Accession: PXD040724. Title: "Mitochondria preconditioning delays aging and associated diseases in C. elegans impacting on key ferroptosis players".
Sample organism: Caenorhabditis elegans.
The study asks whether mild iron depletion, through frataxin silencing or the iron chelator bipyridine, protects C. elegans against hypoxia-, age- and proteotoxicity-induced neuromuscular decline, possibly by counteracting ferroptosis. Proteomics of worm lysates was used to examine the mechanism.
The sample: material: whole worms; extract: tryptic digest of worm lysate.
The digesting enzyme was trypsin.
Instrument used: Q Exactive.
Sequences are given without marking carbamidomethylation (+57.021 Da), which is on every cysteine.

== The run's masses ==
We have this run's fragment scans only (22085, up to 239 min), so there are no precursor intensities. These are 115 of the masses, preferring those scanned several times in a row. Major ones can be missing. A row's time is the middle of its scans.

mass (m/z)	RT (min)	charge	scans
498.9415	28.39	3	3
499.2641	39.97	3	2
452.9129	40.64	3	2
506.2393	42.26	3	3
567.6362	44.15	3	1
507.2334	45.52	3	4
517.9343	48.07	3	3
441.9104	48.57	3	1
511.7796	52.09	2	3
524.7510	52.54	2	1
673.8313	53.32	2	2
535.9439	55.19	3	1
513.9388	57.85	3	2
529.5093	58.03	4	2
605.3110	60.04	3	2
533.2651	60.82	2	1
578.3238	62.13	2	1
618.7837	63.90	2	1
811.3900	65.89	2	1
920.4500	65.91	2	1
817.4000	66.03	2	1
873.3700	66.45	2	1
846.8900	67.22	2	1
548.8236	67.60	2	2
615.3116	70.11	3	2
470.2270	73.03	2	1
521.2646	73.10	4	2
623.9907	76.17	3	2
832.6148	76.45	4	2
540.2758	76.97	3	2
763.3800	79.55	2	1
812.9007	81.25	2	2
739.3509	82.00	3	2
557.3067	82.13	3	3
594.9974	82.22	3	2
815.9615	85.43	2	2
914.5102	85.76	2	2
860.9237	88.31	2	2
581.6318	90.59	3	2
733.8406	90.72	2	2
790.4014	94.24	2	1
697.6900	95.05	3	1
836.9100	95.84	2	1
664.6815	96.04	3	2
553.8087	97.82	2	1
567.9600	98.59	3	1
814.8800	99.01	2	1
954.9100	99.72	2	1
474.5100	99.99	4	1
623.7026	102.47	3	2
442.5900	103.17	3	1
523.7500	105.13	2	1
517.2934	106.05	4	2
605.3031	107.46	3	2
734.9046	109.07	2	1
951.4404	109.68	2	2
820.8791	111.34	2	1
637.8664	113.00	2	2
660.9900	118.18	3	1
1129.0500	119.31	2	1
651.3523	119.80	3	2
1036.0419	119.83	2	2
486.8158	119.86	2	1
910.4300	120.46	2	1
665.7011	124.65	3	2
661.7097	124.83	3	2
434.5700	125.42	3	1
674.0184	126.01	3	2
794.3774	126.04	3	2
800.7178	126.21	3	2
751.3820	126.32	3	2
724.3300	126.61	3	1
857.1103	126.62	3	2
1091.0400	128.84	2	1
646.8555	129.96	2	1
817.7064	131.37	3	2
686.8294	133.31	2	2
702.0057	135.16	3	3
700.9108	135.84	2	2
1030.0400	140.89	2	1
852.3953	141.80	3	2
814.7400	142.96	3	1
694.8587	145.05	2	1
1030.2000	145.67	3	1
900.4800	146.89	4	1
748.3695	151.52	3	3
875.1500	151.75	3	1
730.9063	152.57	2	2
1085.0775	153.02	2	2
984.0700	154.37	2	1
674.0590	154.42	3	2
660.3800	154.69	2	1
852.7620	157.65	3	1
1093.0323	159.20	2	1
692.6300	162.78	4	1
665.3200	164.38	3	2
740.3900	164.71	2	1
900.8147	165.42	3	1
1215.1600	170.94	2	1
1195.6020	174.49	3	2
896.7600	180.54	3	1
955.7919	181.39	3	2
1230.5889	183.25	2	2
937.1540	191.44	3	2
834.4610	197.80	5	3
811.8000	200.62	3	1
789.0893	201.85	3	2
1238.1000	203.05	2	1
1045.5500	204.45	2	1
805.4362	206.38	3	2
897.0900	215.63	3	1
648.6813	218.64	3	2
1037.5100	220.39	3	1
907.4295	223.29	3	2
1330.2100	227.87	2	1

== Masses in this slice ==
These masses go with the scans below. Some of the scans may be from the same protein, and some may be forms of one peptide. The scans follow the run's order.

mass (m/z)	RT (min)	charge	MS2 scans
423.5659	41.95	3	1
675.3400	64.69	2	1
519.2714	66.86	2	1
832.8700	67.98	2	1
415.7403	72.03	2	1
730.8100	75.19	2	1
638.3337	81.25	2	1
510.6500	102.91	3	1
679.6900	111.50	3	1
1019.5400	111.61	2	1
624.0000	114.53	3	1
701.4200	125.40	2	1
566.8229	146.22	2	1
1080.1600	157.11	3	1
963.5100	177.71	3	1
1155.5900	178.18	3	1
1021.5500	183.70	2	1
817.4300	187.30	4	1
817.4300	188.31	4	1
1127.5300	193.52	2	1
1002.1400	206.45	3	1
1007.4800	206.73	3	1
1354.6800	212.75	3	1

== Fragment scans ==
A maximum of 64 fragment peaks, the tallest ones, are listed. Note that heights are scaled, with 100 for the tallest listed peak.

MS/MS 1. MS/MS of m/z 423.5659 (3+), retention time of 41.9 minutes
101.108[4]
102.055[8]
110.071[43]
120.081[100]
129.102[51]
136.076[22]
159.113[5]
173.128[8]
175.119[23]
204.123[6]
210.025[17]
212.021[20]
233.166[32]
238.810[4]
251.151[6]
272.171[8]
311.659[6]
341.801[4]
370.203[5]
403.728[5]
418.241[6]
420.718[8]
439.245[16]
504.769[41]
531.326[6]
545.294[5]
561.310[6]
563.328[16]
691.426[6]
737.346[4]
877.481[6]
Proposed peptide: FLMADKYKPR (confidence 0.99)
Source protein: Fatty acid synthase (fasn-1, P91871)
Peak identities: imm. K = 101.108, imm. F = 120.081, imm. Y = 136.076, y1 = 175.119, a2 = 233.166, y2 = 272.171, y6++ = 403.728, y7++ = 439.245, y8++ = 504.769, y9++ = 561.310, y4 = 563.328, y5 = 691.426, y7 = 877.481

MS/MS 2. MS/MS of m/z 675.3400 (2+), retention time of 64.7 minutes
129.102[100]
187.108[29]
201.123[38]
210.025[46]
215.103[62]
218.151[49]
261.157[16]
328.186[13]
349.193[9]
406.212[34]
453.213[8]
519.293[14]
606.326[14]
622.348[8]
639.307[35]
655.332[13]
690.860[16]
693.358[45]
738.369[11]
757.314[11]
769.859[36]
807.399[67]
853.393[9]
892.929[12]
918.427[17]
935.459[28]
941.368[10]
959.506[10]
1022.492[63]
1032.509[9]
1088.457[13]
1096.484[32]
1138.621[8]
Proposed peptide: VDLSQNSSLGMAK (confidence 0.99)
Source protein: Fatty acid synthase (fasn-1, P91871)
Peak identities: y1-H2O = 129.102, a2 = 187.108, y2-NH3 = 201.123, b2 = 215.103, y2 = 218.151, b3 = 328.186, y3 = 349.193, y4 = 406.212, y5 = 519.293, y6 = 606.326, b6-H2O = 639.307, y7 = 693.358, y8 = 807.399, y9-NH3 = 918.427, y9 = 935.459, y10 = 1022.492

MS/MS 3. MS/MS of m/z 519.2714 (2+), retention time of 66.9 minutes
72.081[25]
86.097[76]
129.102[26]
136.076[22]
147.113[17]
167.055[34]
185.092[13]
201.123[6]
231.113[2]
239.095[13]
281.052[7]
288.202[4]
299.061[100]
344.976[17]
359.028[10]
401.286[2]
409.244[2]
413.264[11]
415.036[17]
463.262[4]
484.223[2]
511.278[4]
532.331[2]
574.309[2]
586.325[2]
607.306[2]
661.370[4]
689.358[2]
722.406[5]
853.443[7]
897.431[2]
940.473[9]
Proposed peptide: PSMAEIYVK (confidence 0.99)
Source protein: Acidic leucine-rich nuclear phosphoprotein 32-related protein 1 (F33H2.3, O62220)
Peak identities: imm. V = 72.081, imm. L/I = 86.097, y1-H2O = 129.102, imm. Y = 136.076, y1 = 147.113, b2 = 185.092, y3 = 409.244, y6 = 722.406, y7 = 853.443, y8 = 940.473

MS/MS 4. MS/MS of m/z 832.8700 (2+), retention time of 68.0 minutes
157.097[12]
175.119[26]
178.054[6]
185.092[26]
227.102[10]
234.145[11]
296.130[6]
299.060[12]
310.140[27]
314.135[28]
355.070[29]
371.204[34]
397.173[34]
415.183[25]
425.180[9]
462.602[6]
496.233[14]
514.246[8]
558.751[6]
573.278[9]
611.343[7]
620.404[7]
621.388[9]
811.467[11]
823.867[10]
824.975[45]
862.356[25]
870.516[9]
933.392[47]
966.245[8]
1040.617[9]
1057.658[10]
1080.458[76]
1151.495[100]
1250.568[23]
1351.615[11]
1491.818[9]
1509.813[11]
Proposed peptide: SPETVAFACEAMHSK (confidence 0.99)
Source protein: Fatty acid synthase (fasn-1, P91871)
Peak identities: a2 = 157.097, b2 = 185.092, int. PE = 227.102, y2 = 234.145, b3 = 314.135, y3 = 371.204, b4-H2O = 397.173, b4 = 415.183, b5 = 514.246, y5 = 573.278, p-H2O++ = 823.867, y7 = 862.356, y8 = 933.392, y9 = 1080.458, y10 = 1151.495, y11 = 1250.568, y12 = 1351.615

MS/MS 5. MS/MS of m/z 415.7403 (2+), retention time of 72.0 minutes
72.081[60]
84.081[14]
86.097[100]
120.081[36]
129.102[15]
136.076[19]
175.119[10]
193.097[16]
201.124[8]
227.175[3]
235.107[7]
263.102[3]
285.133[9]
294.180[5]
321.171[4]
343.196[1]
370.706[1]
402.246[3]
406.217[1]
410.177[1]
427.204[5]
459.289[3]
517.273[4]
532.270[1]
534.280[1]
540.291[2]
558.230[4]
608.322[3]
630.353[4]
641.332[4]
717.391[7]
Proposed peptide: LSLDNLR (confidence 0.99)
Source protein: Acidic leucine-rich nuclear phosphoprotein 32-related protein 1 (F33H2.3, O62220)
Peak identities: imm. L/I = 86.097, y1 = 175.119, b2 = 201.124, y3 = 402.246, y4 = 517.273, y5 = 630.353, y6 = 717.391

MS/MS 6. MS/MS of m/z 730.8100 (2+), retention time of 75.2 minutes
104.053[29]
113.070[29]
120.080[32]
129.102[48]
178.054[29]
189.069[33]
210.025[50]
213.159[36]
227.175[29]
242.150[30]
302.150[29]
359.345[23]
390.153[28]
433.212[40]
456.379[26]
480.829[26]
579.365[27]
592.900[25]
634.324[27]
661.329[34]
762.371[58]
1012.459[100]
Proposed peptide: GMEMSYTLDGNSR (confidence 0.90)
Source protein: Uridine diphosphate glucose pyrophosphatase NUDT14 (C50F4.16, Q95ZW9)
Peak identities: imm. M = 104.053, b2 = 189.069, y4 = 433.212, y6 = 661.329, y7 = 762.371, y9 = 1012.459

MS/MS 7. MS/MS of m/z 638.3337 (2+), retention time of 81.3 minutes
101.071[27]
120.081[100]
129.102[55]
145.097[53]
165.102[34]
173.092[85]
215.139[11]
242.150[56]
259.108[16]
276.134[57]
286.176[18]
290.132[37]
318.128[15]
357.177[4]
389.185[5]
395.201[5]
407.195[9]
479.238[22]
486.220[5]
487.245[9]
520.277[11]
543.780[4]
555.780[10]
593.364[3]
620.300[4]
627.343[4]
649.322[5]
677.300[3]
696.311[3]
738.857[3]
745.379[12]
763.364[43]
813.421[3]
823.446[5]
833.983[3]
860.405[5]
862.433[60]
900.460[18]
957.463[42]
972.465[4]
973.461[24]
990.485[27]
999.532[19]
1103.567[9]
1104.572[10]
Proposed peptide: TALQVNELEMK (confidence 0.99)
Source protein: Fatty acid synthase (fasn-1, P91871)
Peak identities: imm. Q = 101.071, y1-H2O = 129.102, a2 = 145.097, b2 = 173.092, b3 = 286.176, int. NEL = 357.177, y3-H2O = 389.185, y3 = 407.195, int. NELE = 486.220, y4 = 520.277, y9-NH3++ = 543.780, b6 = 627.343, y5 = 649.322, y6 = 763.364, y7 = 862.433, y8-NH3 = 973.461, y8 = 990.485, y9 = 1103.567, y9 iso1 = 1104.572

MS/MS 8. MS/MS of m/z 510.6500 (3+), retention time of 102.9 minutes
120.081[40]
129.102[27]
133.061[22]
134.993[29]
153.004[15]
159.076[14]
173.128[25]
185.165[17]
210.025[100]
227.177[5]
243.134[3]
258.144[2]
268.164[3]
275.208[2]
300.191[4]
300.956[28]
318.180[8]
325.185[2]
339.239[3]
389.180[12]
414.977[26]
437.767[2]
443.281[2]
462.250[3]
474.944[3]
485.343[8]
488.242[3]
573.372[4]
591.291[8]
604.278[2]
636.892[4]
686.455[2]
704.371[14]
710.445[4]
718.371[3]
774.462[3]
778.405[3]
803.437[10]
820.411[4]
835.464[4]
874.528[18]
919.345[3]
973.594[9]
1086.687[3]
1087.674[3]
Proposed peptide: TGVSVLVSTLNIAKK (confidence 0.90)
Source protein: Fatty acid synthase (fasn-1, P91871)
Peak identities: y1-H2O = 129.102, b2 = 159.076, b3 = 258.144, y2 = 275.208, y8++ = 437.767, y5 = 573.372, y12++ = 636.892, y6 = 686.455, y8 = 874.528, y9 = 973.594, y10 = 1086.687

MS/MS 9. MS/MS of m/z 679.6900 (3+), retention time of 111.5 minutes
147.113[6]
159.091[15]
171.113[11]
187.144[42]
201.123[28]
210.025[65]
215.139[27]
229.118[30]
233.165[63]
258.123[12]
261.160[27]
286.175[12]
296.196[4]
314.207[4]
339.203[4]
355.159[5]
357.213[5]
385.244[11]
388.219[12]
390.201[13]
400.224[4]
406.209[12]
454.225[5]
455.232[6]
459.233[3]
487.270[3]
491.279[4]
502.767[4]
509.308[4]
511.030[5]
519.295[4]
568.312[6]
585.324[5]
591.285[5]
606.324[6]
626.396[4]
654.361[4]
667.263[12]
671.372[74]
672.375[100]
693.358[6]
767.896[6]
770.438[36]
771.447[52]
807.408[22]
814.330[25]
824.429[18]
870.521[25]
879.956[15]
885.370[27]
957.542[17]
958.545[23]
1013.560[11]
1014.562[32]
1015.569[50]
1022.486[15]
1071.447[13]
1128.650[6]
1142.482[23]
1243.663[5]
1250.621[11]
Compared with scan 2, the neutral mass is about 687.38 Da heavier. The peaks in common include scan 2's y4, y5, y6, y7, y8 and y10. Shifted by that mass: scan 2's b3 to 1015.569 (b9 here).
Proposed peptide: FLEIGKVDLSQNSSLGMAK (confidence 0.90)
Source protein: Fatty acid synthase (fasn-1, P91871)
Peak identities: y1 = 147.113, y2-NH3 = 201.123, a2 = 233.165, b2 = 261.160, b3 = 390.201, y4 = 406.209, y9-H2O++ = 459.233, y5 = 519.295, y6 = 606.324, b6-NH3 = 671.372, y7 = 693.358, y15++ = 767.896, b7-NH3 = 770.438, y8 = 807.408, y16++ = 824.429, y17-H2O++ = 879.956, b9 = 1015.569, y10 = 1022.486, y12 = 1250.621

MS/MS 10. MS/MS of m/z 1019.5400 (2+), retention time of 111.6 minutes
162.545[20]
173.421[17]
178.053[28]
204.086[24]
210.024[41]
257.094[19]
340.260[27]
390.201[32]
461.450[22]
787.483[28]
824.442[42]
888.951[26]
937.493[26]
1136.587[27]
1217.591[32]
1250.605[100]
Proposed peptide: FLEIGKVDLSQNSSLGMAK as its M+1 isotope (confidence 0.60)
Source protein: Fatty acid synthase (fasn-1, P91871), if the peptide is right
Peak identities: b3 = 390.201, b7 = 787.483, y16++ = 824.442, y17++ = 888.951, y12 = 1250.605

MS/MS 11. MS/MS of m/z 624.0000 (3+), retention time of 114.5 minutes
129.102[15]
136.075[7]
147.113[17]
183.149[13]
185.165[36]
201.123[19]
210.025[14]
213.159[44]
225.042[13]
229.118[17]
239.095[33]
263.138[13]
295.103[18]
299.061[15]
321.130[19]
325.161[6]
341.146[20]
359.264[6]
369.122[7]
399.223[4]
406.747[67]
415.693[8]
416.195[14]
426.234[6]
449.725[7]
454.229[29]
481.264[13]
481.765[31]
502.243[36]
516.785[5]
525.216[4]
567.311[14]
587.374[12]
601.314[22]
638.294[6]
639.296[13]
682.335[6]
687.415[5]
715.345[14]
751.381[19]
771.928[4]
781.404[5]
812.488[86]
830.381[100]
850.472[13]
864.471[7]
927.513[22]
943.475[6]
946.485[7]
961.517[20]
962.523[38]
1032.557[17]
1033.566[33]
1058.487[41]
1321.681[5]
Proposed peptide: MRVDVNDLDPQDIIVK (confidence 0.99)
Source protein: Fatty acid synthase (fasn-1, P91871)
Peak identities: y1-H2O = 129.102, y1 = 147.113, int. IV-CO = 185.165, int. DL-CO = 201.123, int. IV = 213.159, int. DL = 229.118, int. DPQ = 341.146, y3 = 359.264, y7++ = 406.747, b7++ = 415.693, int. LDPQ = 454.229, b4 = 502.243, int. PQDII = 567.311, y5 = 587.374, b5 = 601.314, b6 = 715.345, y7 = 812.488, b7 = 830.381, y8 = 927.513, b8 = 943.475, b9 = 1058.487

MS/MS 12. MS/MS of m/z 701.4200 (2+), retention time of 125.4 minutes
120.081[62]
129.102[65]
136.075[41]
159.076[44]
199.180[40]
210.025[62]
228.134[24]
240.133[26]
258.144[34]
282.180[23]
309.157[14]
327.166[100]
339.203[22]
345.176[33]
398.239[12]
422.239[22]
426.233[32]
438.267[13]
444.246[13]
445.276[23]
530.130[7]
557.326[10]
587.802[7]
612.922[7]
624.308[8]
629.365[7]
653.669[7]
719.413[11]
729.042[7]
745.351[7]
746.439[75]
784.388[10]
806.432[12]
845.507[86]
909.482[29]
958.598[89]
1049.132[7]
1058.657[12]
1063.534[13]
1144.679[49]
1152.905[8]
Against scan 8, the neutral mass is about 128.10 Da lighter. Shared peaks include scan 8's b2 and b3. Shifted by that mass: that scan's y5 to 445.276 (y4 here), y8 to 746.439 (y7 here), y9 to 845.507 (y8 here), y10 to 958.598 (y9 here).
Proposed peptide: TGVSVLVSTLNIAK (confidence 0.99)
Source protein: Fatty acid synthase (fasn-1, P91871)
Peak identities: y1-H2O = 129.102, b2 = 159.076, int. LN = 228.134, b3-H2O = 240.133, b3 = 258.144, b4-H2O = 327.166, b4 = 345.176, b5-H2O = 426.233, b5 = 444.246, y4 = 445.276, b6 = 557.326, y7 = 746.439, y8 = 845.507, y9 = 958.598

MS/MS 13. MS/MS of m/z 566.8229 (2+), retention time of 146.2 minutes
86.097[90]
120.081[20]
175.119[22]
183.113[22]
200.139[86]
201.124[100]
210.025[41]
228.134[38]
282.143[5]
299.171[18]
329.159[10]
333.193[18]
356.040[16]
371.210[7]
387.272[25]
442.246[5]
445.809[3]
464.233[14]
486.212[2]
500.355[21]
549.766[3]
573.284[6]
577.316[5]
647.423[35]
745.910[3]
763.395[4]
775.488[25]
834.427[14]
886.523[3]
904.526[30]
Proposed peptide: DLEQFLLVR (confidence 0.99)
Source protein: Uridine diphosphate glucose pyrophosphatase NUDT14 (C50F4.16, Q95ZW9)
Peak identities: imm. L/I = 86.097, imm. F = 120.081, y1 = 175.119, a2 = 201.124, y3 = 387.272, y4 = 500.355, y5 = 647.423, y6 = 775.488, y7-H2O = 886.523, y7 = 904.526
Probably co-isolated: NLAAWLMWK (2+, m/z 566.80): b2 = 228.134, b3 = 299.171, y2 = 333.193, y3 = 464.233, y4 = 577.316, y5 = 763.395

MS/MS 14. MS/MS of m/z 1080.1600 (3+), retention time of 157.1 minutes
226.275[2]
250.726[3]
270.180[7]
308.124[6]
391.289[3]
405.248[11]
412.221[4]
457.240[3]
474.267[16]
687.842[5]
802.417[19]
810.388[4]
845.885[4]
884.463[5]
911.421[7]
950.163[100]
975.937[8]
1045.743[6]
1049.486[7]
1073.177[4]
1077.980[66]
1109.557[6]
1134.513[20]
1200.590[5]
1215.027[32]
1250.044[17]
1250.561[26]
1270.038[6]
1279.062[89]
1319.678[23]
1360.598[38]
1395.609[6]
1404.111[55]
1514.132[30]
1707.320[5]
Proposed peptide: LVGYSYGACIGFEMANMLQESDGRDAVER (confidence 0.90)
Source protein: Fatty acid synthase (fasn-1, P91871)
Peak identities: b3 = 270.180, int. GYS = 308.124, y4-NH3 = 457.240, y4 = 474.267, y12++ = 687.842, y7 = 802.417, y14++ = 810.388, y15++ = 845.885, y16++ = 911.421, y17++ = 975.937, y18++ = 1049.486, y19++ = 1077.980, y20++ = 1134.513, y22++ = 1250.044, y23-NH3++ = 1270.038

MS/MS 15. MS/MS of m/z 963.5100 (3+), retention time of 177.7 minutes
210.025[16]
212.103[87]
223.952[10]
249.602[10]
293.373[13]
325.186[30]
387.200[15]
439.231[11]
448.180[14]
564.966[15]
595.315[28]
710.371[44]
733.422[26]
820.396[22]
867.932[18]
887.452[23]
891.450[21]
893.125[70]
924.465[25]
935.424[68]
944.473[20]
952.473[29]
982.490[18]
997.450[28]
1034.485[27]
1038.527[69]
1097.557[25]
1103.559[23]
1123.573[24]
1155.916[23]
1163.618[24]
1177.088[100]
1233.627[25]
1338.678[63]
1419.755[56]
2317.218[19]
Proposed peptide: VLPNLFELDLSNNPSLGLLEDYREK (confidence 0.90)
Source protein: Acidic leucine-rich nuclear phosphoprotein 32-related protein 1 (F33H2.3, O62220)
Peak identities: int. LPN = 325.186, y4 = 595.315, y12++ = 710.371, y15++ = 867.932, y16++ = 924.465, y7-NH3 = 935.424, y7 = 952.473, y18++ = 1038.527, y23++ = 1338.678, y12 = 1419.755

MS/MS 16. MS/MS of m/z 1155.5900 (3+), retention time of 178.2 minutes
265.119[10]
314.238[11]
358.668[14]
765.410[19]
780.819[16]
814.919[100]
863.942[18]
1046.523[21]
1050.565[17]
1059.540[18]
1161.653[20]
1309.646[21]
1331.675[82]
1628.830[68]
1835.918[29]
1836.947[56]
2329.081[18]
Proposed peptide: LLDNVSVHGILLDSIMDPTVGDLDEWKEIAR as its M+1 isotope (confidence 0.50) or LLDN[Deamidated]VSVHGILLDSIMDPTVGDLDEWKEIAR (confidence 0.10)
The extra dalton could be deamidation or an isotope peak.
Source protein: Fatty acid synthase (fasn-1, P91871), if the peptide is right
Peak identities (best match): y14++ = 814.919, y8 = 1046.523, b11 = 1161.653, y11 = 1331.675, y14 = 1628.830

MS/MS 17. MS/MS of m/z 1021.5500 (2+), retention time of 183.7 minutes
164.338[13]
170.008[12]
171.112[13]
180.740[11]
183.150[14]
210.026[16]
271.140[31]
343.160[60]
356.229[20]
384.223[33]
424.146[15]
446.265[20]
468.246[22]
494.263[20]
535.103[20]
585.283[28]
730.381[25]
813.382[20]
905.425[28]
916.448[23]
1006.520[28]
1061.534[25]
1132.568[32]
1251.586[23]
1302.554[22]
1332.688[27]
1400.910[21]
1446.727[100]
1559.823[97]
Proposed peptide: GVNIVLNSLANEMLQASLR (confidence 0.90)
Source protein: Fatty acid synthase (fasn-1, P91871)
Peak identities: b3 = 271.140, a4 = 356.229, b4 = 384.223, y4 = 446.265, y9 = 1061.534, y10 = 1132.568, y12 = 1332.688, y13 = 1446.727, y14 = 1559.823

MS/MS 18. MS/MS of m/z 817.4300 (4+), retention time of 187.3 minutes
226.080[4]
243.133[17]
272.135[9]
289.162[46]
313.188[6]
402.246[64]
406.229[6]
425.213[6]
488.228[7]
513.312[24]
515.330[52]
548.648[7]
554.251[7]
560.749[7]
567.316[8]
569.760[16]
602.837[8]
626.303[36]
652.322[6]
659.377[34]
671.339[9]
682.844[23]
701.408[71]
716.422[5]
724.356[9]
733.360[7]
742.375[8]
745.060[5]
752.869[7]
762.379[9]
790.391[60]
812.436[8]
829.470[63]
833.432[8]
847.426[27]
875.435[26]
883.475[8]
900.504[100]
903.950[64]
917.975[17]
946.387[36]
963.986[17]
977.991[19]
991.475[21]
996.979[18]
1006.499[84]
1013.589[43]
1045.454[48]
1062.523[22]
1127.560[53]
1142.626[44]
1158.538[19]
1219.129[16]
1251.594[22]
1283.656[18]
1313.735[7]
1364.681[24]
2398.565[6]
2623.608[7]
Proposed peptide: TLCHPQHTYLITGGLGGFGLELAQWLINR as its M+1 isotope (confidence 0.99)
Source protein: Fatty acid synthase (fasn-1, P91871)
Peak identities: int. LE = 243.133, y2-NH3 = 272.135, y2 = 289.162, int. LAQ = 313.188, y3 = 402.246, b8++ = 488.228, y4 = 515.330, b9-H2O++ = 560.749, b9++ = 569.760, b10++ = 626.303, b11++ = 682.844, y5 = 701.408, b12-H2O++ = 724.356, b12++ = 733.360, b13-H2O++ = 752.869, b14++ = 790.391, y6-NH3 = 812.436, y6 = 829.470, b16++ = 875.435, y7-NH3 = 883.475, y7 = 900.504, b17++ = 903.950, b19-H2O++ = 996.979, y8 = 1013.589, b20++ = 1062.523, y9 = 1142.626, b23++ = 1219.129, b10 = 1251.594, b11 = 1364.681

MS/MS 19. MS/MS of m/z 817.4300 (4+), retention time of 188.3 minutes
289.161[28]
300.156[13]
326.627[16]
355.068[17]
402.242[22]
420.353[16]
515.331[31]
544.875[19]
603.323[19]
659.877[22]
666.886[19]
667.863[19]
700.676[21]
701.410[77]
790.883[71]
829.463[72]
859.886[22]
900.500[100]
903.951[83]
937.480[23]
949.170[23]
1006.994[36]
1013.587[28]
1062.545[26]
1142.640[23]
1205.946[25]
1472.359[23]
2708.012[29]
Proposed peptide: TLCHPQHTYLITGGLGGFGLELAQWLINR as its M+1 isotope (confidence 0.90)
Source protein: Fatty acid synthase (fasn-1, P91871)
Peak identities: y2 = 289.161, int. GLE = 300.156, y3 = 402.242, y4 = 515.331, y5 = 701.410, y6 = 829.463, y7 = 900.500, b17++ = 903.951, y8 = 1013.587, b20++ = 1062.545, y9 = 1142.640

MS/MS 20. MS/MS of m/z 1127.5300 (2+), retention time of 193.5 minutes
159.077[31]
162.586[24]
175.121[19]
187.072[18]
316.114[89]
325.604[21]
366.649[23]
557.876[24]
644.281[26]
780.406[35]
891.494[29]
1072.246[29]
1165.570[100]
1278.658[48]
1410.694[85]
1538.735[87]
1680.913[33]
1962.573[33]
Proposed peptide: DAELNTAEMLEQQMNQLFK as its M+1 isotope (confidence 0.85)
Source protein: Fatty acid synthase (fasn-1, P91871)
Peak identities: a2 = 159.077, b2 = 187.072, b3 = 316.114, b6 = 644.281, y6 = 780.406, y9 = 1165.570, y10 = 1278.658, y12 = 1538.735

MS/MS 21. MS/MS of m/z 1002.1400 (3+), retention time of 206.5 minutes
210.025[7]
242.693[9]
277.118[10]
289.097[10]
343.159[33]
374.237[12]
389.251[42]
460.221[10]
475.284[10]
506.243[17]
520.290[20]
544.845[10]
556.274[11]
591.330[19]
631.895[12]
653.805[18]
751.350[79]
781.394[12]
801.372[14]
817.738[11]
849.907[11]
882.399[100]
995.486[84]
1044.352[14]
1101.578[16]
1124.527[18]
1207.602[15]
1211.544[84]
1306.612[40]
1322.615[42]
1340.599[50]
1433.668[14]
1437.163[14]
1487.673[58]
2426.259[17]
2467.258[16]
Proposed peptide: MAFGVTGDSLVNNPLFESEIMCAMTLR as its M+1 isotope (confidence 0.90)
Source protein: Fatty acid synthase (fasn-1, P91871)
Peak identities: int. FE = 277.118, y3 = 389.251, b5 = 506.243, y4 = 520.290, y5 = 591.330, y6 = 751.350, y7 = 882.399, y8 = 995.486, y9 = 1124.527, y10 = 1211.544, b13 = 1306.612, y11 = 1340.599, y12 = 1487.673

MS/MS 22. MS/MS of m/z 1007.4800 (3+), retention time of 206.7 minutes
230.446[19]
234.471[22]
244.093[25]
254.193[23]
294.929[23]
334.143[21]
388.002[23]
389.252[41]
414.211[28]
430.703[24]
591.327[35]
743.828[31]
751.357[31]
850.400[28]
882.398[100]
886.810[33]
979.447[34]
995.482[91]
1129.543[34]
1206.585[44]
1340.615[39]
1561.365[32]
Proposed peptide: M[Oxidation]AFGVTGDSLVNNPLFESEIMCAMTLR as its M+1 isotope (confidence 0.50)
Source protein: Fatty acid synthase (fasn-1, P91871), if the peptide is right
Peak identities: y3 = 389.252, y5 = 591.327, y6 = 751.357, y7 = 882.398, y8 = 995.482

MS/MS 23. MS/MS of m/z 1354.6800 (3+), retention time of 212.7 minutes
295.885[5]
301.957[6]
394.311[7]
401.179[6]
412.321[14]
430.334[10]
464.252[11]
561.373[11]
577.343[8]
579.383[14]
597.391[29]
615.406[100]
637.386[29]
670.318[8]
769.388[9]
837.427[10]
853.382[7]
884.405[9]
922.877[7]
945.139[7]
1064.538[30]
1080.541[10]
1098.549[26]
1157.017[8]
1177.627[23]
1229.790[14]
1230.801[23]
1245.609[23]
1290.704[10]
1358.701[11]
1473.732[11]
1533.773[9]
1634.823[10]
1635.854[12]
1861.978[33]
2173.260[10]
Proposed peptide: ERDPATVDTLFLDNAEDGQIGGLTDQLINLEMLSMVK (confidence 0.90)
Source protein: Acidic leucine-rich nuclear phosphoprotein 32-related protein 1 (F33H2.3, O62220)
Peak identities: b3 = 401.179, y4 = 464.252, y5 = 577.343, b6 = 670.318, b7 = 769.388, y7 = 837.427, b8 = 884.405, y9 = 1064.538, b10-H2O = 1080.541, b10 = 1098.549, y10 = 1177.627, b11 = 1245.609, y11 = 1290.704, b12 = 1358.701, b13 = 1473.732, y13 = 1533.773, y14 = 1634.823, y17 = 1861.978

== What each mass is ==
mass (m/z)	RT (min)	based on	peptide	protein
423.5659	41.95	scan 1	FLMADKYKPR	fasn-1
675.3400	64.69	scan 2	VDLSQNSSLGMAK	fasn-1
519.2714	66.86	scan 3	PSMAEIYVK	F33H2.3
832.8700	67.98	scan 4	SPETVAFACEAMHSK	fasn-1
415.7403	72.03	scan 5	LSLDNLR	F33H2.3
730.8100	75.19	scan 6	GMEMSYTLDGNSR	C50F4.16
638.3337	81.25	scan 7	TALQVNELEMK	fasn-1
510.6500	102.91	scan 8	TGVSVLVSTLNIAKK	fasn-1
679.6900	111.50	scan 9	FLEIGKVDLSQNSSLGMAK	fasn-1
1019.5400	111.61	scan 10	FLEIGKVDLSQNSSLGMAK as its M+1 isotope (uncertain)	fasn-1, if the peptide is right
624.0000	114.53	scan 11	MRVDVNDLDPQDIIVK	fasn-1
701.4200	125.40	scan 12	TGVSVLVSTLNIAK	fasn-1
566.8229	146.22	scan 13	DLEQFLLVR	C50F4.16
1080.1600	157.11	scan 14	LVGYSYGACIGFEMANMLQESDGRDAVER	fasn-1
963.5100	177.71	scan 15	VLPNLFELDLSNNPSLGLLEDYREK	F33H2.3
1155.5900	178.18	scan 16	LLDNVSVHGILLDSIMDPTVGDLDEWKEIAR as its M+1 isotope (uncertain)	fasn-1, if the peptide is right
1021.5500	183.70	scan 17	GVNIVLNSLANEMLQASLR	fasn-1
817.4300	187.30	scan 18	TLCHPQHTYLITGGLGGFGLELAQWLINR as its M+1 isotope	fasn-1
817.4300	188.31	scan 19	TLCHPQHTYLITGGLGGFGLELAQWLINR as its M+1 isotope	fasn-1
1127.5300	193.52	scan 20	DAELNTAEMLEQQMNQLFK as its M+1 isotope	fasn-1
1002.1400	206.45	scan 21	MAFGVTGDSLVNNPLFESEIMCAMTLR as its M+1 isotope	fasn-1
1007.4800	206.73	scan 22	M[Oxidation]AFGVTGDSLVNNPLFESEIMCAMTLR as its M+1 isotope (uncertain)	fasn-1, if the peptide is right
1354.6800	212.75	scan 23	ERDPATVDTLFLDNAEDGQIGGLTDQLINLEMLSMVK	F33H2.3

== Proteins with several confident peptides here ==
- Scans 1, 2, 4, 7, 8, 9, 11, 12, 14, 17, 18, 19, 20 and 21: 13 peptides of Fatty acid synthase (fasn-1, P91871). These scans cover residues 1830-1848, 1856-1874, 1971-1999, 2027-2041, 2291-2301, 2307-2341, 2411-2439, 2459-2485 and 2523-2547 of its 2613 residues. Scans 10, 16 and 22 may belong here too.
- Scans 3, 5, 15 and 23: 4 peptides of Acidic leucine-rich nuclear phosphoprotein 32-related protein 1 (F33H2.3, O62220). These scans cover residues 2-10, 14-50, 101-107 and 111-135 of its 229 residues.
- Scans 6 and 13: 2 peptides of Uridine diphosphate glucose pyrophosphatase NUDT14 (C50F4.16, Q95ZW9). These scans cover residues 22-34 and 53-61 of its 450 residues.